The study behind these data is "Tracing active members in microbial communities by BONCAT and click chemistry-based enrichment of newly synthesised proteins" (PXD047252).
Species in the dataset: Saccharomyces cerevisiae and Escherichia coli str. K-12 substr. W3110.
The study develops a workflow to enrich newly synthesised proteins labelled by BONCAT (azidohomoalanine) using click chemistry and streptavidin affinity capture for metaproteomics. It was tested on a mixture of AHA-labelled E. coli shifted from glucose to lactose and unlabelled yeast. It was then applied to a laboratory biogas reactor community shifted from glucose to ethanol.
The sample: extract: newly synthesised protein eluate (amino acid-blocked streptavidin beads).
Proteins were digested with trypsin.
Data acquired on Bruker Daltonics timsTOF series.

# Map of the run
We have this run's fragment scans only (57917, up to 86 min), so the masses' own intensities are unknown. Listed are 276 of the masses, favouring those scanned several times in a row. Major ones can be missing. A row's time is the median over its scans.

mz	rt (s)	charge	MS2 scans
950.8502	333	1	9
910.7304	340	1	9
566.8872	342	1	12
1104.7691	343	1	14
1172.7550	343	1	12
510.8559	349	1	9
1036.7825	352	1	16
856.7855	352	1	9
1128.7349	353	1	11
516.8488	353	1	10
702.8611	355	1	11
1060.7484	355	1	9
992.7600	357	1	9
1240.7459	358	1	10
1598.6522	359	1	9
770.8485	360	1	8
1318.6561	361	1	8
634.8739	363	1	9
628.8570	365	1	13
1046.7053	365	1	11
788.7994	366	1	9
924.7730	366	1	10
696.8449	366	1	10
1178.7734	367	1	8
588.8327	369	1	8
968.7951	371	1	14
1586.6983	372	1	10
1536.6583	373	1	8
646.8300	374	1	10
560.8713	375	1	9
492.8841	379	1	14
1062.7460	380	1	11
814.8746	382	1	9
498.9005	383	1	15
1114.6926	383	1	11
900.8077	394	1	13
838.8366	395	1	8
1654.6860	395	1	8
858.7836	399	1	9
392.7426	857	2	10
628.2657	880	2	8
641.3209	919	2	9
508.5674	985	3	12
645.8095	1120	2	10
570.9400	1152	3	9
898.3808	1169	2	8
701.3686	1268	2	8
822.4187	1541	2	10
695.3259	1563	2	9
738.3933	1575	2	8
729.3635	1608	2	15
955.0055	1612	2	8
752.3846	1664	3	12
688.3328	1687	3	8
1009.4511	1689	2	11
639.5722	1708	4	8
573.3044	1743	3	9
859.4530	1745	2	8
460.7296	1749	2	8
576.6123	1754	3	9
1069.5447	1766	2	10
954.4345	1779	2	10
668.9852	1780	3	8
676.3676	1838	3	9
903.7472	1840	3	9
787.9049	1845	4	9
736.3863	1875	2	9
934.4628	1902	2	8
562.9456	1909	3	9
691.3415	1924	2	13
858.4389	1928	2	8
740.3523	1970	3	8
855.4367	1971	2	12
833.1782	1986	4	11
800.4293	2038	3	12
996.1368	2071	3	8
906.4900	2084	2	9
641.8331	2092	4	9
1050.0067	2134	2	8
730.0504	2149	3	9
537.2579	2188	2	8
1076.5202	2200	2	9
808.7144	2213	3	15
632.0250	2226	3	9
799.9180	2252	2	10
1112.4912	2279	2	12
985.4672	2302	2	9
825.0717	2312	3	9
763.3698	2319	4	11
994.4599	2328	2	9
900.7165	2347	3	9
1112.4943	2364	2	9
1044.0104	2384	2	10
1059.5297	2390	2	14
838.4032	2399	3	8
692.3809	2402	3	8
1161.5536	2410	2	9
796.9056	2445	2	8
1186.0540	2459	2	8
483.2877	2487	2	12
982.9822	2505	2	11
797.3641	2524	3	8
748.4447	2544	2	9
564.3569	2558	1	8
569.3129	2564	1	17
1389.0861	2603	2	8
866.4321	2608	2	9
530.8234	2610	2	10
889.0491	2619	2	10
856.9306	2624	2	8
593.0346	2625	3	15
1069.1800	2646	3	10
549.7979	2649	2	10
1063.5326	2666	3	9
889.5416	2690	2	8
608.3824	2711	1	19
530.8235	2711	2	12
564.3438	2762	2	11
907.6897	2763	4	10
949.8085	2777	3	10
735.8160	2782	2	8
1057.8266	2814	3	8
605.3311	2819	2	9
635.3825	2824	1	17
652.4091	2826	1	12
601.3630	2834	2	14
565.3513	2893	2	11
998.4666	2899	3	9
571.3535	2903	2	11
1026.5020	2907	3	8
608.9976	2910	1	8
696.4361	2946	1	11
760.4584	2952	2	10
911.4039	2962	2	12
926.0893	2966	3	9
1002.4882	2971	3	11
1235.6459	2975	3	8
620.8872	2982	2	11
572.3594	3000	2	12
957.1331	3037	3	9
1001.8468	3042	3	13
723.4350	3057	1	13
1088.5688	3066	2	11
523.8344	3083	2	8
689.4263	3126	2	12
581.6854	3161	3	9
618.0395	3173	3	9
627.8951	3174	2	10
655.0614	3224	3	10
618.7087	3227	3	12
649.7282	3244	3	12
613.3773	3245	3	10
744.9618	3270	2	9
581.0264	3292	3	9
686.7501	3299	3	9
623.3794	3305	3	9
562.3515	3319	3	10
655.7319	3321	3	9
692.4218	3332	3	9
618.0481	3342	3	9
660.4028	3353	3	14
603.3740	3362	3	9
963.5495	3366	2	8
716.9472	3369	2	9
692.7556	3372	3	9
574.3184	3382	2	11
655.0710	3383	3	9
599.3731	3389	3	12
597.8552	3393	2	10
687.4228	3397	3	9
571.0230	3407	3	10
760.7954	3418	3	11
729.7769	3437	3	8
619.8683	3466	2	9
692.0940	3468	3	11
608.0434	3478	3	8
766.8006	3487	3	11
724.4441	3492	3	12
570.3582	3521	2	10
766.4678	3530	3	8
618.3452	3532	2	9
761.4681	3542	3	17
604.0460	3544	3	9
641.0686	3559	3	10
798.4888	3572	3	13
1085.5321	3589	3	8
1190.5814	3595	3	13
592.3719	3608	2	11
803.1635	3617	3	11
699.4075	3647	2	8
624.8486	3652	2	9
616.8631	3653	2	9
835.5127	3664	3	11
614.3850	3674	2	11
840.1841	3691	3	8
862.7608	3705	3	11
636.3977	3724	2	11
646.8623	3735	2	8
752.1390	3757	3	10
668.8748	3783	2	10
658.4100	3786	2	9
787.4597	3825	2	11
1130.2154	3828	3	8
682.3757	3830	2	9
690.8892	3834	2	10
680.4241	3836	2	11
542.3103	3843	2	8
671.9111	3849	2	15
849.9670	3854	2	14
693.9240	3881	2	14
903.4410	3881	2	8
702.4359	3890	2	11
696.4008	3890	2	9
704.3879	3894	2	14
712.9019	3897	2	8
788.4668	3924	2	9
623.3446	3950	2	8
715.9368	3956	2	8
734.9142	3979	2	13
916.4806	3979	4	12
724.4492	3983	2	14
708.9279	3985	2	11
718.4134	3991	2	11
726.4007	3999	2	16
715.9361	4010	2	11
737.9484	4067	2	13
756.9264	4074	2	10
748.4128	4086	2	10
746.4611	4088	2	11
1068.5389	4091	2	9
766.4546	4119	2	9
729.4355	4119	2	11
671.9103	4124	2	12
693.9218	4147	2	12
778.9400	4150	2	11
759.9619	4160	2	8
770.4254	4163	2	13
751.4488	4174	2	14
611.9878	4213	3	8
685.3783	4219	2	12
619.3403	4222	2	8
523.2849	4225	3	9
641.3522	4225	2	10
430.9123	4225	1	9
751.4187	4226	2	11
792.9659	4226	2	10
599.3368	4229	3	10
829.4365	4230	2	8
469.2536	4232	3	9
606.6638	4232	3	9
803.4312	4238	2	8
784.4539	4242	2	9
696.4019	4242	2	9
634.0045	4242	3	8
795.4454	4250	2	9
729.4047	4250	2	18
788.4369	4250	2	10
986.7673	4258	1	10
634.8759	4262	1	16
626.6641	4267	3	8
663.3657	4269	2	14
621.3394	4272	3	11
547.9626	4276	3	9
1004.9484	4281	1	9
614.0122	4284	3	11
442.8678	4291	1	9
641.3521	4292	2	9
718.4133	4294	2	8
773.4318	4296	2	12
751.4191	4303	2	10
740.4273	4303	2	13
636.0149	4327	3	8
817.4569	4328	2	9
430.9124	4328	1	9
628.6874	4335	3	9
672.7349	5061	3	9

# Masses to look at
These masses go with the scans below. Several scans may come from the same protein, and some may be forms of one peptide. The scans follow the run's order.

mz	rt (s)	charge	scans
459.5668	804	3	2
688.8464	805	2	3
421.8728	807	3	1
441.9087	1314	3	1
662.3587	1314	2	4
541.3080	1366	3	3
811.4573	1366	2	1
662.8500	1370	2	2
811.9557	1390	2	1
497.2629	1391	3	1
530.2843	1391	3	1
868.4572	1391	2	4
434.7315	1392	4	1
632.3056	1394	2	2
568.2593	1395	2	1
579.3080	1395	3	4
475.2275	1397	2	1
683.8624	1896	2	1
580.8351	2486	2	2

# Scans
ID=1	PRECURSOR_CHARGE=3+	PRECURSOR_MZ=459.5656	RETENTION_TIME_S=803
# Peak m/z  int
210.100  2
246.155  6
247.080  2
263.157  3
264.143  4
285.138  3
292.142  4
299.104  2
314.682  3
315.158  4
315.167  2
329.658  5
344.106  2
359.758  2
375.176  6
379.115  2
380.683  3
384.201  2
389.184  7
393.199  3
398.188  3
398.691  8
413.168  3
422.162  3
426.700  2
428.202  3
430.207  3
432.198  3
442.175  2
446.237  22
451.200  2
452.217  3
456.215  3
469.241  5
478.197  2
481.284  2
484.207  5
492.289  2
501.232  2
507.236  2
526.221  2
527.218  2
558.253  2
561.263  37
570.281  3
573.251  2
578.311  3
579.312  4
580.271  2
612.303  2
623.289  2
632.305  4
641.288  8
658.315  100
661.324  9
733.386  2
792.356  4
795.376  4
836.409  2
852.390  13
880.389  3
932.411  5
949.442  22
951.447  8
Identified fragments: 246.155 = y2, 446.237 = y4, 561.263 = y5, 658.315 = y6, 329.658 = y6^2+, 795.376 = y7, 398.188 = y7^2+, 852.390 = y8, 426.700 = y8^2+, 949.442 = y9, 632.305 = y12^2+, 263.157 = b5^2+, 641.288 = y6-17, 389.184 = y7-18^2+, 932.411 = y9-17, 315.167 = internal-KGE, 413.168 = internal-PDAE
ID: LKGEPGHPDAEAR
Posterior probability: 0.99
Source protein: D-galactose/methyl-galactoside binding periplasmic protein MglB (mglB, P0AEE5)

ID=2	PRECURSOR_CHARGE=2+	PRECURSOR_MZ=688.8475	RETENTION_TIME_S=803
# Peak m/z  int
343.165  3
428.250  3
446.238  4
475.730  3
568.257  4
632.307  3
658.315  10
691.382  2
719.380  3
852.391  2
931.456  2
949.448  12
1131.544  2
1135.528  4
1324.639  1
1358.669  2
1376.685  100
Same neutral mass as scan 1, at another charge and at about the same time. Shared peaks include that scan's y4, y6, y8, y9 and y12^2+.
Identified fragments: 446.238 = y4, 658.315 = y6, 852.391 = y8, 949.448 = y9, 1135.528 = y11, 568.257 = y11^2+, 632.307 = y12^2+, 428.250 = b4, 719.380 = b7, 931.456 = b9, 1131.544 = b11, 1376.685 = precursor
ID: LKGEPGHPDAEAR
Posterior probability: 0.99
Source protein: D-galactose/methyl-galactoside binding periplasmic protein MglB (mglB, P0AEE5)

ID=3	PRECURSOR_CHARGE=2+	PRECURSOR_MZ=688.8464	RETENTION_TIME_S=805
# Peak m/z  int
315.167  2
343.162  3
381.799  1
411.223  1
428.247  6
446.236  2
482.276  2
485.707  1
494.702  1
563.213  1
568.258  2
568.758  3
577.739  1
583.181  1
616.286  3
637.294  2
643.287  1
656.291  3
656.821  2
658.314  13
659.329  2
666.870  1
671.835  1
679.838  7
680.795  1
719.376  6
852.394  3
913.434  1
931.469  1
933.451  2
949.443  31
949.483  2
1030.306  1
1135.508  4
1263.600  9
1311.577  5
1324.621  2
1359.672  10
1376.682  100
The same precursor as scan 2 and at about the same time. Recurring here: that scan's b7, b9, y4, y6, y8, y9, y11 and y11^2+.
Identified fragments: 446.236 = y4, 658.314 = y6, 852.394 = y8, 949.443 = y9, 1135.508 = y11, 568.258 = y11^2+, 1263.600 = y12, 428.247 = b4, 719.376 = b7, 931.469 = b9, 411.223 = b4-17, 679.838 = precursor-18^2+, 1376.682 = precursor, 315.167 = internal-KGE
ID: LKGEPGHPDAEAR
Posterior probability: 0.99
Source protein: D-galactose/methyl-galactoside binding periplasmic protein MglB (mglB, P0AEE5)

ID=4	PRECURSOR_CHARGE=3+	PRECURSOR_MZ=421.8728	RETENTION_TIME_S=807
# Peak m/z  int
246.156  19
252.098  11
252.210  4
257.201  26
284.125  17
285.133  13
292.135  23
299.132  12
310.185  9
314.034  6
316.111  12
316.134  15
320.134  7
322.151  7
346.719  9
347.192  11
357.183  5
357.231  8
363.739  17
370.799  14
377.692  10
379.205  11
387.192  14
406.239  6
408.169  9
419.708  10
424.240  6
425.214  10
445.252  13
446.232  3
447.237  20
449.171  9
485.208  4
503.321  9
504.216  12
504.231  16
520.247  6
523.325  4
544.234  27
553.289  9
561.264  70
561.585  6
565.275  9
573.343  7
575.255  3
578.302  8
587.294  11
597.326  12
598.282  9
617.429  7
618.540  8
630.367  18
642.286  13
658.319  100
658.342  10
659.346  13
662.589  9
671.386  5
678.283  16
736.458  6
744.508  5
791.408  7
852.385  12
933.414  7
Identified fragments: 246.156 = y2, 446.232 = y4, 561.264 = y5, 658.319 = y6, 852.385 = y8, 357.183 = y3-18, 544.234 = y5-17, 284.125 = internal-GEP, 575.255 = internal-PGHPDA
ID: KGEPGHPDAEAR
Posterior probability: 0.45
Source protein: D-galactose/methyl-galactoside binding periplasmic protein MglB (mglB, P0AEE5), if the peptide is right

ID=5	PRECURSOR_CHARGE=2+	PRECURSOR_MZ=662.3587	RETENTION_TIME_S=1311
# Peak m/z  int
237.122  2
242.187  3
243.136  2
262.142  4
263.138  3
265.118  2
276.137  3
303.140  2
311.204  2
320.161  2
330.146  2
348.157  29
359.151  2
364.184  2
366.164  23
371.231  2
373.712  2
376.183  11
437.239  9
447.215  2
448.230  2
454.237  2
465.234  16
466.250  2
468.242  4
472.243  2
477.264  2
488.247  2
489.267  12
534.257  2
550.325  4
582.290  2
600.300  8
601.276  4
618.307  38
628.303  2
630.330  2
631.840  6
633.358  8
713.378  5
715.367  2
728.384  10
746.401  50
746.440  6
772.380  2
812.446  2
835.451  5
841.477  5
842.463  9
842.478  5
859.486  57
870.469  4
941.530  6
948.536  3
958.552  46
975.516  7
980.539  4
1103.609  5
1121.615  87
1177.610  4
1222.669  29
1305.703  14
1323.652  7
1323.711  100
Identified fragments: 262.142 = y2, 376.183 = y3, 489.267 = y4, 618.307 = y5, 746.401 = y6, 373.712 = y6^2+, 859.486 = y7, 958.552 = y8, 1121.615 = y9, 1222.669 = y10, 366.164 = b3, 465.234 = b4, 835.451 = b7, 948.536 = b8, 1177.610 = b10, 359.151 = y3-17, 472.243 = y4-17, 600.300 = y5-18, 601.276 = y5-17, 728.384 = y6-18, 841.477 = y7-18, 842.463 = y7-17, 941.530 = y8-17, 1103.609 = y9-18, 348.157 = b3-18, 447.215 = b4-18, 437.239 = a4, 1323.711 = precursor, 237.122 = internal-TY-28, 242.187 = internal-IK, 263.138 = internal-YV, 265.118 = internal-TY, 364.184 = internal-TYV, 371.231 = internal-IKE, 842.478 = y7-18 M+1
ID: TTYVIKELNDK
Posterior probability: 0.99
Source protein: D-galactose/methyl-galactoside binding periplasmic protein MglB (mglB, P0AEE5)

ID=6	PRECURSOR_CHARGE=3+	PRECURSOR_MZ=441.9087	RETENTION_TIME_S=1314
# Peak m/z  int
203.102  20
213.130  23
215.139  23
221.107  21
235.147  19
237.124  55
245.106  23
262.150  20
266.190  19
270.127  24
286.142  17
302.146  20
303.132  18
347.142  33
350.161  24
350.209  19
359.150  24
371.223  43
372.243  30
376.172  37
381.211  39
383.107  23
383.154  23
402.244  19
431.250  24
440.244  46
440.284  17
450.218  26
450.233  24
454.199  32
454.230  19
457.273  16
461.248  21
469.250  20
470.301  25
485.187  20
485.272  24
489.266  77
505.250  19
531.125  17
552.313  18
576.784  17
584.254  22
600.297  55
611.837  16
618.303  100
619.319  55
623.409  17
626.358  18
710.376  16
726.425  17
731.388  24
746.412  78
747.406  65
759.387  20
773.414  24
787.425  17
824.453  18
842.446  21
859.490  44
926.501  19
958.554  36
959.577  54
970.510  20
Same neutral mass as scan 5, in a different charge state and at about the same time. Recurring here: scan 5's y4, y5, y6, y7 and y8.
Identified fragments: 489.266 = y4, 618.303 = y5, 746.412 = y6, 859.490 = y7, 958.554 = y8, 611.837 = y10^2+, 203.102 = b2, 359.150 = y3-17, 600.297 = y5-18, 842.446 = y7-17, 552.313 = y9-18^2+, 485.272 = internal-KELN
ID: TTYVIKELNDK
Posterior probability: 0.99
Source protein: D-galactose/methyl-galactoside binding periplasmic protein MglB (mglB, P0AEE5)

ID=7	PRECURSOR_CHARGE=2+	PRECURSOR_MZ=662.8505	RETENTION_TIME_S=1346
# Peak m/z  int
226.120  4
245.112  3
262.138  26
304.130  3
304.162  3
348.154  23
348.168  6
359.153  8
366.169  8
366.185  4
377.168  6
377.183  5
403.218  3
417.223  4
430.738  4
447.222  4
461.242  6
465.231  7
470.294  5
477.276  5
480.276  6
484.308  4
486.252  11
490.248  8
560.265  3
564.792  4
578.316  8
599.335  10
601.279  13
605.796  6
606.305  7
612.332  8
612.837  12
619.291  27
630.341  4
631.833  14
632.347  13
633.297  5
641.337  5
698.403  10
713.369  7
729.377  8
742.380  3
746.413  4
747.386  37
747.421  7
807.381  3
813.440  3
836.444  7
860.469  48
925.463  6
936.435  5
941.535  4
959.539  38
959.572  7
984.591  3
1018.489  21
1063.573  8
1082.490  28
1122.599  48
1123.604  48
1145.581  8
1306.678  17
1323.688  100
Against scan 6, this peptide measures about 0.98 Da heavier. Moved by the same mass: that scan's y4 to 490.248, y5 to 619.291, y6 to 747.386, y7 to 860.469, y8 to 959.539.
Identified fragments: 262.138 = y2, 377.168 = y3, 490.248 = y4, 619.291 = y5, 747.386 = y6, 860.469 = y7, 430.738 = y7^2+, 959.539 = y8, 480.276 = y8^2+, 1122.599 = y9, 612.332 = y10^2+, 366.169 = b3, 465.231 = b4, 578.316 = b5, 1063.573 = b9, 245.112 = y2-17, 359.153 = y3-18, 601.279 = y5-18, 729.377 = y6-18, 941.535 = y8-18, 348.154 = b3-18, 447.222 = b4-18, 470.294 = internal-VIKE, 484.308 = internal-IKEL, 486.252 = internal-KELN(deam), 612.837 = y10^2+ M+1, 1123.604 = y9 M+1
ID: TTYVIKELN(deam)DK
Posterior probability: 0.99
Source protein: D-galactose/methyl-galactoside binding periplasmic protein MglB (mglB, P0AEE5)

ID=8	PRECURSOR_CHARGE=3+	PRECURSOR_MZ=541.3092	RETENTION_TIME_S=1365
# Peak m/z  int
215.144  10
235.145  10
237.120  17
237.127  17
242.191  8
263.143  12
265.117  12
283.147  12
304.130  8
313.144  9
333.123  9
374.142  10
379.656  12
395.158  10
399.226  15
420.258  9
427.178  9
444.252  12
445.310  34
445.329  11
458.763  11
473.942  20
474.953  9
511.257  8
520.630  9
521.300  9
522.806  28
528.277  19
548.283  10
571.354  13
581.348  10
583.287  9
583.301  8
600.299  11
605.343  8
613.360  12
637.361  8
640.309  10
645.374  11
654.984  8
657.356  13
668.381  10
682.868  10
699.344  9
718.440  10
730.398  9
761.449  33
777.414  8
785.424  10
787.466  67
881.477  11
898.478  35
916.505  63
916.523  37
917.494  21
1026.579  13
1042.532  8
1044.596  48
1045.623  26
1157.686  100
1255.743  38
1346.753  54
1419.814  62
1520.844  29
Relative to scan 6, this peptide measures about 298.20 Da heavier. Moved by the same mass: that scan's y4 to 787.466 (y7 here), y5 to 916.505 (y8 here), y6 to 1044.596 (y9 here), y7 to 1157.686 (y10 here).
Identified fragments: 445.310 = y4, 787.466 = y7, 916.505 = y8, 458.763 = y8^2+, 1044.596 = y9, 522.806 = y9^2+, 1157.686 = y10, 1419.814 = y12, 473.942 = y12^3+, 1520.844 = y13, 657.356 = y6-17, 1026.579 = y9-18
ID: TTYVIKELNDKGIK
Posterior probability: 0.99
Source protein: D-galactose/methyl-galactoside binding periplasmic protein MglB (mglB, P0AEE5)

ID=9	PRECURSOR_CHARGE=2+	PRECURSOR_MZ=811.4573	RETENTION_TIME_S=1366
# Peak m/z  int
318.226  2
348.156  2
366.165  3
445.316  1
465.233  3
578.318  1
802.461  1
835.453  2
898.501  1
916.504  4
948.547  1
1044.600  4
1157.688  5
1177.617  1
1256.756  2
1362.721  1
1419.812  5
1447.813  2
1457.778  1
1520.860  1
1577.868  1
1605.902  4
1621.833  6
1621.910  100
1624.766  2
Same neutral mass as scan 8, in a different charge state and at about the same time. The peaks in common include that scan's y4, y8, y9, y10, y12 and y13.
Identified fragments: 445.316 = y4, 916.504 = y8, 1044.600 = y9, 1157.688 = y10, 1256.756 = y11, 1419.812 = y12, 1520.860 = y13, 366.165 = b3, 465.233 = b4, 578.318 = b5, 835.453 = b7, 948.547 = b8, 1177.617 = b10, 1362.721 = b12, 898.501 = y8-18, 348.156 = b3-18, 1457.778 = b13-18, 802.461 = precursor-18^2+, 1621.910 = precursor
ID: TTYVIKELNDKGIK
Posterior probability: 0.99
Source protein: D-galactose/methyl-galactoside binding periplasmic protein MglB (mglB, P0AEE5)

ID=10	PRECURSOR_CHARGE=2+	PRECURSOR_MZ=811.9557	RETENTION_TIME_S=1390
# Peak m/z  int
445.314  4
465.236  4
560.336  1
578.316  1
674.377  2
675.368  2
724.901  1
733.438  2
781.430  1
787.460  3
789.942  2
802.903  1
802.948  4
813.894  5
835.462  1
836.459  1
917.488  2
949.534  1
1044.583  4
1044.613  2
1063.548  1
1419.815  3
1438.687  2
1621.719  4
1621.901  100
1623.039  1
Identified fragments: 445.314 = y4, 560.336 = y5, 674.377 = y6, 787.460 = y7, 1044.613 = y9, 1419.815 = y12, 465.236 = b4, 578.316 = b5, 835.462 = b7, 1044.583 = b9-18, 802.948 = precursor-17^2+, 1621.901 = precursor, 836.459 = b7 M+1
ID: TTYVIKELNDKGIK at M+1
Posterior probability: 0.80
Close rivals: TTYVIKELN(deam)DKGIK (0.10)
Deamidation and a 13C precursor both add about 1 Da.
Source protein: D-galactose/methyl-galactoside binding periplasmic protein MglB (mglB, P0AEE5)

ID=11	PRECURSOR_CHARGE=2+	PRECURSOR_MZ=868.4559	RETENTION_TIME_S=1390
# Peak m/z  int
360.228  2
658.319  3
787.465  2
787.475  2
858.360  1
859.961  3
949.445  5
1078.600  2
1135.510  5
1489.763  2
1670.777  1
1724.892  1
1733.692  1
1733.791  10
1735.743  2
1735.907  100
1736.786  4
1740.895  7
Against scan 2, the neutral mass is about 359.22 Da heavier. The peaks in common include that scan's y6, y9 and y11. Shifted by that mass: that scan's b4 to 787.475 (b7 here), b7 to 1078.600 (b10 here).
Identified fragments: 658.319 = y6, 949.445 = y9, 1135.510 = y11, 1489.763 = y14, 360.228 = b3, 787.475 = b7, 1078.600 = b10, 1735.907 = precursor
ID: FVLLKGEPGHPDAEAR
Posterior probability: 0.90
Source protein: D-galactose/methyl-galactoside binding periplasmic protein MglB (mglB, P0AEE5)

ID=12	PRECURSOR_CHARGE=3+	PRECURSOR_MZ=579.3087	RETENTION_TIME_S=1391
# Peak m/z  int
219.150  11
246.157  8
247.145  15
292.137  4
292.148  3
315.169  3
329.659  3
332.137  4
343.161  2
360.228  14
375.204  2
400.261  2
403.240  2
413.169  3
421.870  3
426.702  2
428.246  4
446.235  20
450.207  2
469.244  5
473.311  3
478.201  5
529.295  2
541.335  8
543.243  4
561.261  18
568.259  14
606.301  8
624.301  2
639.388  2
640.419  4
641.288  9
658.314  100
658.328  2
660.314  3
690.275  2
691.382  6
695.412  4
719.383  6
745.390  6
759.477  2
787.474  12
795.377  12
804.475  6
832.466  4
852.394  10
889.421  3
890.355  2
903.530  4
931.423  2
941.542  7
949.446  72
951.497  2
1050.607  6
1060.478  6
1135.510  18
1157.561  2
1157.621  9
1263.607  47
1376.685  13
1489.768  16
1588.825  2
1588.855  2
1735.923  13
Same neutral mass as scan 11, in a different charge state and at about the same time. Shared peaks include that scan's b3, b7, y6, y9, y11 and y14.
Identified fragments: 246.157 = y2, 446.235 = y4, 561.261 = y5, 658.314 = y6, 329.659 = y6^2+, 795.377 = y7, 852.394 = y8, 426.702 = y8^2+, 949.446 = y9, 1135.510 = y11, 568.259 = y11^2+, 1263.607 = y12, 1376.685 = y13, 1489.768 = y14, 745.390 = y14^2+, 1588.855 = y15, 247.145 = b2, 360.228 = b3, 473.311 = b4, 787.474 = b7, 941.542 = b9, 641.288 = y6-17, 1060.478 = y10-18, 640.419 = b6-18, 219.150 = a2, 759.477 = a7, 292.137 = internal-PGH, 413.169 = internal-PDAE
ID: FVLLKGEPGHPDAEAR
Posterior probability: 0.99
Source protein: D-galactose/methyl-galactoside binding periplasmic protein MglB (mglB, P0AEE5)

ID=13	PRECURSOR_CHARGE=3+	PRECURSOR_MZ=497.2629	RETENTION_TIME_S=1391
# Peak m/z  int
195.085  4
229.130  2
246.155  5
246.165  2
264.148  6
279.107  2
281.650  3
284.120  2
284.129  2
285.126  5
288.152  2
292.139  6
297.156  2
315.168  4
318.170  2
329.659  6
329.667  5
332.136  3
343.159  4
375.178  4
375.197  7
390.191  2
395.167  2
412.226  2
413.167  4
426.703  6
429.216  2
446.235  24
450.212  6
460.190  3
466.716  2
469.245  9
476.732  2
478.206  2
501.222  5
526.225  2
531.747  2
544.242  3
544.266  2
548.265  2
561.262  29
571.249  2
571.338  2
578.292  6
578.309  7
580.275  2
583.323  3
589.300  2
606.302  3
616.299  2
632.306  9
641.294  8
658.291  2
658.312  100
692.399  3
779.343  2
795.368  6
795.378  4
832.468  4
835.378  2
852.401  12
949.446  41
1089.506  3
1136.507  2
Relative to scan 2, this peptide measures about 113.09 Da heavier. The peaks in common include scan 2's y4, y6, y8, y9 and y12^2+. Moved by the same mass: that scan's b7 to 832.468 (b8 here).
Identified fragments: 246.155 = y2, 375.197 = y3, 446.235 = y4, 561.262 = y5, 658.312 = y6, 329.659 = y6^2+, 795.378 = y7, 852.401 = y8, 426.703 = y8^2+, 949.446 = y9, 632.306 = y12^2+, 832.468 = b8, 229.130 = y2-17, 429.216 = y4-17, 544.242 = y5-17, 641.294 = y6-17, 835.378 = y8-17, 466.716 = y9-17^2+, 195.085 = internal-GH, 292.139 = internal-PGH, 297.156 = internal-KGE-18, 315.168 = internal-KGE, 413.167 = internal-PDAE
ID: LLKGEPGHPDAEAR
Posterior probability: 0.99
Source protein: D-galactose/methyl-galactoside binding periplasmic protein MglB (mglB, P0AEE5)

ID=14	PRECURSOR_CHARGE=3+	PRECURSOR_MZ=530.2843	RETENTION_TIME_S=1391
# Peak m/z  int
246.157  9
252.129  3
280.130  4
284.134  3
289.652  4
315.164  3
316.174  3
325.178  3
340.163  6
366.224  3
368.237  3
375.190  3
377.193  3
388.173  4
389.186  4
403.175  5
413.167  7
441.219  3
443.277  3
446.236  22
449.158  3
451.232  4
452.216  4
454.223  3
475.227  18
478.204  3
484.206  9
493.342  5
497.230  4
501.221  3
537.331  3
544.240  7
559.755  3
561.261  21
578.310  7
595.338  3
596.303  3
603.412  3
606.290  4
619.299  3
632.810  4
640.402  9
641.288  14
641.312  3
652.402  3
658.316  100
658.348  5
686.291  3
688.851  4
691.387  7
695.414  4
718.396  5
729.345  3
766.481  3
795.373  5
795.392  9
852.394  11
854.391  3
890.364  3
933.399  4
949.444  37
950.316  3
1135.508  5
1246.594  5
Relative to scan 13, the neutral mass is about 99.06 Da heavier. Shared peaks include that scan's y2, y4, y5, y6, y7, y8 and y9.
Identified fragments: 246.157 = y2, 446.236 = y4, 561.261 = y5, 658.316 = y6, 795.373 = y7, 852.394 = y8, 949.444 = y9, 475.227 = y9^2+, 1135.508 = y11, 688.851 = y13^2+, 640.402 = b6, 544.240 = y5-17, 641.288 = y6-17, 389.186 = y7-18^2+, 1246.594 = y12-17, 493.342 = b5-18, 315.164 = internal-KGE, 413.167 = internal-PDAE, 484.206 = internal-PDAEA
ID: VLLKGEPGHPDAEAR
Posterior probability: 0.99
Source protein: D-galactose/methyl-galactoside binding periplasmic protein MglB (mglB, P0AEE5)

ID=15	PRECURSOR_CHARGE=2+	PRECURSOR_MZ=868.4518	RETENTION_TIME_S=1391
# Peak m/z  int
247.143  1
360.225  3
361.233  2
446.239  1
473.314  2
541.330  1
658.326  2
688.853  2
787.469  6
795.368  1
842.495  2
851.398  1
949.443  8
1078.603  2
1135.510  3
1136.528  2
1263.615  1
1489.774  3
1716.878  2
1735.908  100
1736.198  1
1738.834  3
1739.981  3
The same precursor as scan 11 and at about the same time. Shared peaks include scan 11's b3, b7, b10, y6, y9, y11 and y14.
Identified fragments: 446.239 = y4, 658.326 = y6, 795.368 = y7, 949.443 = y9, 1135.510 = y11, 1263.615 = y12, 688.853 = y13^2+, 1489.774 = y14, 247.143 = b2, 360.225 = b3, 473.314 = b4, 787.469 = b7, 1078.603 = b10, 1735.908 = precursor
ID: FVLLKGEPGHPDAEAR
Posterior probability: 0.99
Source protein: D-galactose/methyl-galactoside binding periplasmic protein MglB (mglB, P0AEE5)

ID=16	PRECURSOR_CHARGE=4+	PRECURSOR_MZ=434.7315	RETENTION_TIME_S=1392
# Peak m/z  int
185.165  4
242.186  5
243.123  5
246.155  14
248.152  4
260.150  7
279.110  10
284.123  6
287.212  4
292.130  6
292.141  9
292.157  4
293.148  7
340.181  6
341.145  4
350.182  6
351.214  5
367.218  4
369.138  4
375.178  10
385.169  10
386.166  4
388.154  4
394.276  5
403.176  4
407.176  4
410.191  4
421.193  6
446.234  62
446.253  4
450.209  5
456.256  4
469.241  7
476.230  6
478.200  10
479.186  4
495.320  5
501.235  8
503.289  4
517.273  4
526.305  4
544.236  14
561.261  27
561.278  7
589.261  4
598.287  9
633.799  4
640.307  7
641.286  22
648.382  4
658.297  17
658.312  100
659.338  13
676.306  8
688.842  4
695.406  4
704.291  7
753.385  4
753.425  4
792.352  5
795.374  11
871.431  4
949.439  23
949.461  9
Same neutral mass as scan 12, in a different charge state and at about the same time. Shared peaks include scan 12's y2, y4, y5, y6, y7 and y9.
Identified fragments: 246.155 = y2, 446.234 = y4, 561.261 = y5, 658.312 = y6, 795.374 = y7, 949.439 = y9, 688.842 = y13^2+, 544.236 = y5-17, 640.307 = y6-18, 641.286 = y6-17, 242.186 = internal-LK, 284.123 = internal-GEP, 292.141 = internal-PGH, 341.145 = internal-GEPG
ID: FVLLKGEPGHPDAEAR
Posterior probability: 0.90
Source protein: D-galactose/methyl-galactoside binding periplasmic protein MglB (mglB, P0AEE5)

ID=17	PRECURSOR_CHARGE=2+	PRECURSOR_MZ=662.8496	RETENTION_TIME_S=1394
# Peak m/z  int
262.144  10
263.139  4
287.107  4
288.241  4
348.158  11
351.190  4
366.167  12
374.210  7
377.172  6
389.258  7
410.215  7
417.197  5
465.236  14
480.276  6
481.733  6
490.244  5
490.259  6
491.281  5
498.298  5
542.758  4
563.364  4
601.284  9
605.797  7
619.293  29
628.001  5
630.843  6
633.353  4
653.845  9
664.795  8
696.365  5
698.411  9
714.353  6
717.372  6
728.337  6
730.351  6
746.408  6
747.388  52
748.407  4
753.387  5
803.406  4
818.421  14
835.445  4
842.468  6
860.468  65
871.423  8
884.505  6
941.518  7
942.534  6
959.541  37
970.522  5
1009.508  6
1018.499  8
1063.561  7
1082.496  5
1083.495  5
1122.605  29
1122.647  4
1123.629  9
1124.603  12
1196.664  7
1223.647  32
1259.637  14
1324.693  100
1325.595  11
The same precursor as scan 7. The peaks in common include that scan's y3, y4, y5, y6, y7, y8, y8^2+ and y9.
Identified fragments: 262.144 = y2, 377.172 = y3, 490.244 = y4, 619.293 = y5, 747.388 = y6, 860.468 = y7, 959.541 = y8, 480.276 = y8^2+, 1122.605 = y9, 1223.647 = y10, 366.167 = b3, 465.236 = b4, 835.445 = b7, 1063.561 = b9, 601.284 = y5-18, 730.351 = y6-17, 842.468 = y7-18, 941.518 = y8-18, 348.158 = b3-18, 818.421 = b7-17, 653.845 = precursor-18^2+, 1324.693 = precursor, 263.139 = internal-YV
ID: TTYVIKELN(deam)DK
Posterior probability: 0.98
Source protein: D-galactose/methyl-galactoside binding periplasmic protein MglB (mglB, P0AEE5)

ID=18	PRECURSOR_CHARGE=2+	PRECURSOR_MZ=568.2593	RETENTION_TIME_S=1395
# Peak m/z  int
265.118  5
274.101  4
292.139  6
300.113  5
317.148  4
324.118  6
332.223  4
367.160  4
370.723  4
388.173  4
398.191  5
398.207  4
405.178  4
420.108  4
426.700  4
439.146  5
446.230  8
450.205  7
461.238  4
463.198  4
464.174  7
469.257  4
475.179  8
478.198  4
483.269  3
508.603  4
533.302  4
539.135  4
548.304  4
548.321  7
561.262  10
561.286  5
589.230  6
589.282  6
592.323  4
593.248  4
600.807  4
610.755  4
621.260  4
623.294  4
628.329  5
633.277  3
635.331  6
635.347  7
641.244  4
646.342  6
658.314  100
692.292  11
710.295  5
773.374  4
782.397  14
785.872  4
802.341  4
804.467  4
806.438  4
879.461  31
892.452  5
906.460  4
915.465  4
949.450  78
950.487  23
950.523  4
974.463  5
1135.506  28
Against scan 1, this peptide measures about 241.17 Da lighter. Recurring here: scan 1's y4, y5, y6, y7^2+, y8^2+ and y9.
Identified fragments: 446.230 = y4, 561.262 = y5, 658.314 = y6, 398.191 = y7^2+, 426.700 = y8^2+, 949.450 = y9, 478.198 = b5, 450.205 = a5, 1135.506 = precursor, 292.139 = internal-PGH
ID: GEPGHPDAEAR
Posterior probability: 0.99
Source protein: D-galactose/methyl-galactoside binding periplasmic protein MglB (mglB, P0AEE5)
Likely co-fragmented peptide: IGTDTTYAPFSSKDAK, charge 3, m/z 567.95; its peaks: 548.304 = y5, 589.282 = b6, 635.331 = y6, 782.397 = y7, 879.461 = y8, 950.487 = y9

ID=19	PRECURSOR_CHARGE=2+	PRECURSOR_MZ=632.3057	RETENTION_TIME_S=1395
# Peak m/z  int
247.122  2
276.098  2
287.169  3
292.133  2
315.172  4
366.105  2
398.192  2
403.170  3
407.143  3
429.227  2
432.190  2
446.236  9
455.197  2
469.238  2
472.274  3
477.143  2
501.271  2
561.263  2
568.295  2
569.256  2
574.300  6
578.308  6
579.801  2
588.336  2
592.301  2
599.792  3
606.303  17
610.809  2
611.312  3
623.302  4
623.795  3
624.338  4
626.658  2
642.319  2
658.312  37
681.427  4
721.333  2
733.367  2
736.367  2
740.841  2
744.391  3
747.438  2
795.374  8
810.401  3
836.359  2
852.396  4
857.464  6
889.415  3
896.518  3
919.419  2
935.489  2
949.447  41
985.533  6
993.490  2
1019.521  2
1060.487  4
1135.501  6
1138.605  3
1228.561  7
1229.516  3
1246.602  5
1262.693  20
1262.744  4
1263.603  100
Against scan 1, this peptide measures about 113.08 Da lighter. The peaks in common include that scan's y4, y5, y6, y7, y7^2+, y8 and y9.
Identified fragments: 446.236 = y4, 561.263 = y5, 658.312 = y6, 795.374 = y7, 398.192 = y7^2+, 852.396 = y8, 949.447 = y9, 1135.501 = y11, 469.238 = b5, 606.303 = b6, 889.415 = b9, 1060.487 = y10-18, 287.169 = a3, 578.308 = a6, 623.302 = precursor-18^2+, 623.795 = precursor-17^2+, 1263.603 = precursor
ID: KGEPGHPDAEAR
Posterior probability: 0.99
Source protein: D-galactose/methyl-galactoside binding periplasmic protein MglB (mglB, P0AEE5)

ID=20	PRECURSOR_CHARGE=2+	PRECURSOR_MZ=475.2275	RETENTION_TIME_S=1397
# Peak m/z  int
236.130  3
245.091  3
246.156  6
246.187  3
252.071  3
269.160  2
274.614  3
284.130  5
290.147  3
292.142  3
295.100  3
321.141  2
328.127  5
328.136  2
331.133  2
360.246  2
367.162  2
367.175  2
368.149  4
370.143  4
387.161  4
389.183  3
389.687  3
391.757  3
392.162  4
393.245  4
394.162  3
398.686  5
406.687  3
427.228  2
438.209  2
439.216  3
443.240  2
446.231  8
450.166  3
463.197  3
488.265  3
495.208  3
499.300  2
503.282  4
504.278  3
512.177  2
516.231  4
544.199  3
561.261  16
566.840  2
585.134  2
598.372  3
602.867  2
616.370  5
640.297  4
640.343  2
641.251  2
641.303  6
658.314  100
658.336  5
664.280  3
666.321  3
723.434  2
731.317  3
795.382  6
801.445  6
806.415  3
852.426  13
Against scan 18, the neutral mass is about 186.06 Da lighter. Shared peaks include scan 18's y4, y5 and y6. Moved by the same mass: that scan's b5 to 292.142 (b3 here).
Identified fragments: 246.156 = y2, 446.231 = y4, 561.261 = y5, 658.314 = y6, 795.382 = y7, 292.142 = b3, 640.297 = y6-18, 389.183 = y7-18^2+
ID: PGHPDAEAR
Posterior probability: 0.98
Source protein: D-galactose/methyl-galactoside binding periplasmic protein MglB (mglB, P0AEE5)

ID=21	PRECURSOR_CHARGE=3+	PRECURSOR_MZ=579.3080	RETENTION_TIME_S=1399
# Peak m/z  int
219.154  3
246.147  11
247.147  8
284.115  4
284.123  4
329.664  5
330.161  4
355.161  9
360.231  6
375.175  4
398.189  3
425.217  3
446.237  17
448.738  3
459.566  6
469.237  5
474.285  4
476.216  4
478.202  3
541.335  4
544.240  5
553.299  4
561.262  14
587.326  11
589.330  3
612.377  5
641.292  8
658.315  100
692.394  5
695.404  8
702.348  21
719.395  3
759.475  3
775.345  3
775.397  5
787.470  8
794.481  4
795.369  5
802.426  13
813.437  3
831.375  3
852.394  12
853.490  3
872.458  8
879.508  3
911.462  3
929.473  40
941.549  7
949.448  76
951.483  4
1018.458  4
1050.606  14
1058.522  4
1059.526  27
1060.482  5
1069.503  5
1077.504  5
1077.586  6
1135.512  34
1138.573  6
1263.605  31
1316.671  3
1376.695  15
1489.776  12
The same precursor as scan 12 and at about the same time. Recurring here: scan 12's y6^2+, y7, y8, y9, y11, y12, y13 and y14.
Identified fragments: 446.237 = y4, 561.262 = y5, 658.315 = y6, 329.664 = y6^2+, 795.369 = y7, 398.189 = y7^2+, 852.394 = y8, 949.448 = y9, 1135.512 = y11, 1263.605 = y12, 1376.695 = y13, 459.566 = y13^3+, 1489.776 = y14, 247.147 = b2, 360.231 = b3, 787.470 = b7, 941.549 = b9, 544.240 = y5-17, 641.292 = y6-17, 1060.482 = y10-18, 759.475 = a7, 284.123 = internal-GEP
ID: FVLLKGEPGHPDAEAR
Posterior probability: 0.99
Source protein: D-galactose/methyl-galactoside binding periplasmic protein MglB (mglB, P0AEE5)

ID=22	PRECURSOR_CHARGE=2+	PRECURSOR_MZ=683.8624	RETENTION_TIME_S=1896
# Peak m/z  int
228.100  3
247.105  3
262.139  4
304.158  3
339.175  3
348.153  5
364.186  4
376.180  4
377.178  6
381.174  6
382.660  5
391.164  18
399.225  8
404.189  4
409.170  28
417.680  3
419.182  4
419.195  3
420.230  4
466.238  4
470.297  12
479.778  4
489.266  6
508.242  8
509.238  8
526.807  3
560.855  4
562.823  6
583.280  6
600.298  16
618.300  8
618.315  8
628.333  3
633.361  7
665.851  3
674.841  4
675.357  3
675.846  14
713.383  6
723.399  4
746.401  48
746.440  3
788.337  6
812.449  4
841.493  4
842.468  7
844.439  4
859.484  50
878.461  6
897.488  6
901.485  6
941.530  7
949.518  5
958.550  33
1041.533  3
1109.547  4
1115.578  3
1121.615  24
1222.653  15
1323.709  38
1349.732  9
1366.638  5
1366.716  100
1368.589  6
Against scan 6, the neutral mass is about 43.01 Da heavier. Shared peaks include that scan's y4, y5, y6, y7 and y8.
Identified fragments: 262.139 = y2, 376.180 = y3, 489.266 = y4, 618.315 = y5, 746.401 = y6, 859.484 = y7, 958.550 = y8, 479.778 = y8^2+, 1121.615 = y9, 1222.653 = y10, 409.170 = b3, 508.242 = b4, 878.461 = b7, 600.298 = y5-18, 842.468 = y7-17, 941.530 = y8-17, 228.100 = b2-18, 391.164 = b3-18, 381.174 = a3, 675.357 = precursor-17^2+, 1366.716 = precursor, 364.186 = internal-TYV, 470.297 = internal-VIKE
ID: (carb)-TTYVIKELNDK
Posterior probability: 0.90
Source protein: D-galactose/methyl-galactoside binding periplasmic protein MglB (mglB, P0AEE5)

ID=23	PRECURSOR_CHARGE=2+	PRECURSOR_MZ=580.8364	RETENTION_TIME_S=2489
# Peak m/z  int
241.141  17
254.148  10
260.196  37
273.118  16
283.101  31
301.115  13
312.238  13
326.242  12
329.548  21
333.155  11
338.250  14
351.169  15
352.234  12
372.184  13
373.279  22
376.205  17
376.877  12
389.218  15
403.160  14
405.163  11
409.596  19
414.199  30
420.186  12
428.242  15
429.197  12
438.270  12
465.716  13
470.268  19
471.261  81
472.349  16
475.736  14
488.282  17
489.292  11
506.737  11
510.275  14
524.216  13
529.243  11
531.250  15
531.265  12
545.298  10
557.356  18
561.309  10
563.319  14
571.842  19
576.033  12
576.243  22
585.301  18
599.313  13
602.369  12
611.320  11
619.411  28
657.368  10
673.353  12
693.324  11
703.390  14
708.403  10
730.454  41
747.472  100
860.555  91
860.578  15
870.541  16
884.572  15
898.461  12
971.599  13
Identified fragments: 260.196 = y2, 373.279 = y3, 472.349 = y4, 619.411 = y5, 747.472 = y6, 860.555 = y7, 301.115 = b3, 414.199 = b4, 730.454 = y6-17, 971.599 = y8-17, 283.101 = b3-18, 273.118 = a3, 571.842 = precursor-18^2+, 326.242 = internal-VLL, 389.218 = internal-IQF, 488.282 = internal-IQFV
ID: DGQIQFVLLK
Posterior probability: 0.99
Source protein: D-galactose/methyl-galactoside binding periplasmic protein MglB (mglB, P0AEE5)

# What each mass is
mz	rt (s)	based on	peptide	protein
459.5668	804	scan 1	LKGEPGHPDAEAR	mglB
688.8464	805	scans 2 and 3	LKGEPGHPDAEAR	mglB
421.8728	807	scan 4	KGEPGHPDAEAR (only a guess)	mglB, if the peptide is right
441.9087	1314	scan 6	TTYVIKELNDK	mglB
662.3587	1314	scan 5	TTYVIKELNDK	mglB
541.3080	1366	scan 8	TTYVIKELNDKGIK	mglB
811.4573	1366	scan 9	TTYVIKELNDKGIK	mglB
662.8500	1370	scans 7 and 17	TTYVIKELN(deam)DK	mglB
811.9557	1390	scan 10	TTYVIKELNDKGIK at M+1 (uncertain)	mglB
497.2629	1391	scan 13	LLKGEPGHPDAEAR	mglB
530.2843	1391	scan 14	VLLKGEPGHPDAEAR	mglB
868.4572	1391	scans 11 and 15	FVLLKGEPGHPDAEAR	mglB
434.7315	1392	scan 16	FVLLKGEPGHPDAEAR	mglB
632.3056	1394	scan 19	KGEPGHPDAEAR	mglB
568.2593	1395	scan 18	GEPGHPDAEAR	mglB
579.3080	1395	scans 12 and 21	FVLLKGEPGHPDAEAR	mglB
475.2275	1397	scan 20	PGHPDAEAR	mglB
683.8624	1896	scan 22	(carb)-TTYVIKELNDK	mglB
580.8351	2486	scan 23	DGQIQFVLLK	mglB

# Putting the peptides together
- Scans 1, 2, 3, 5, 6, 7, 8, 9, 10, 11, 12, 13, 14, 15, 16, 17, 18, 19, 20, 21, 22 and 23: 10 peptides of D-galactose/methyl-galactoside binding periplasmic protein MglB (mglB, P0AEE5). These scans cover residues 161-195 of its 332 residues. Scan 4 may belong here too.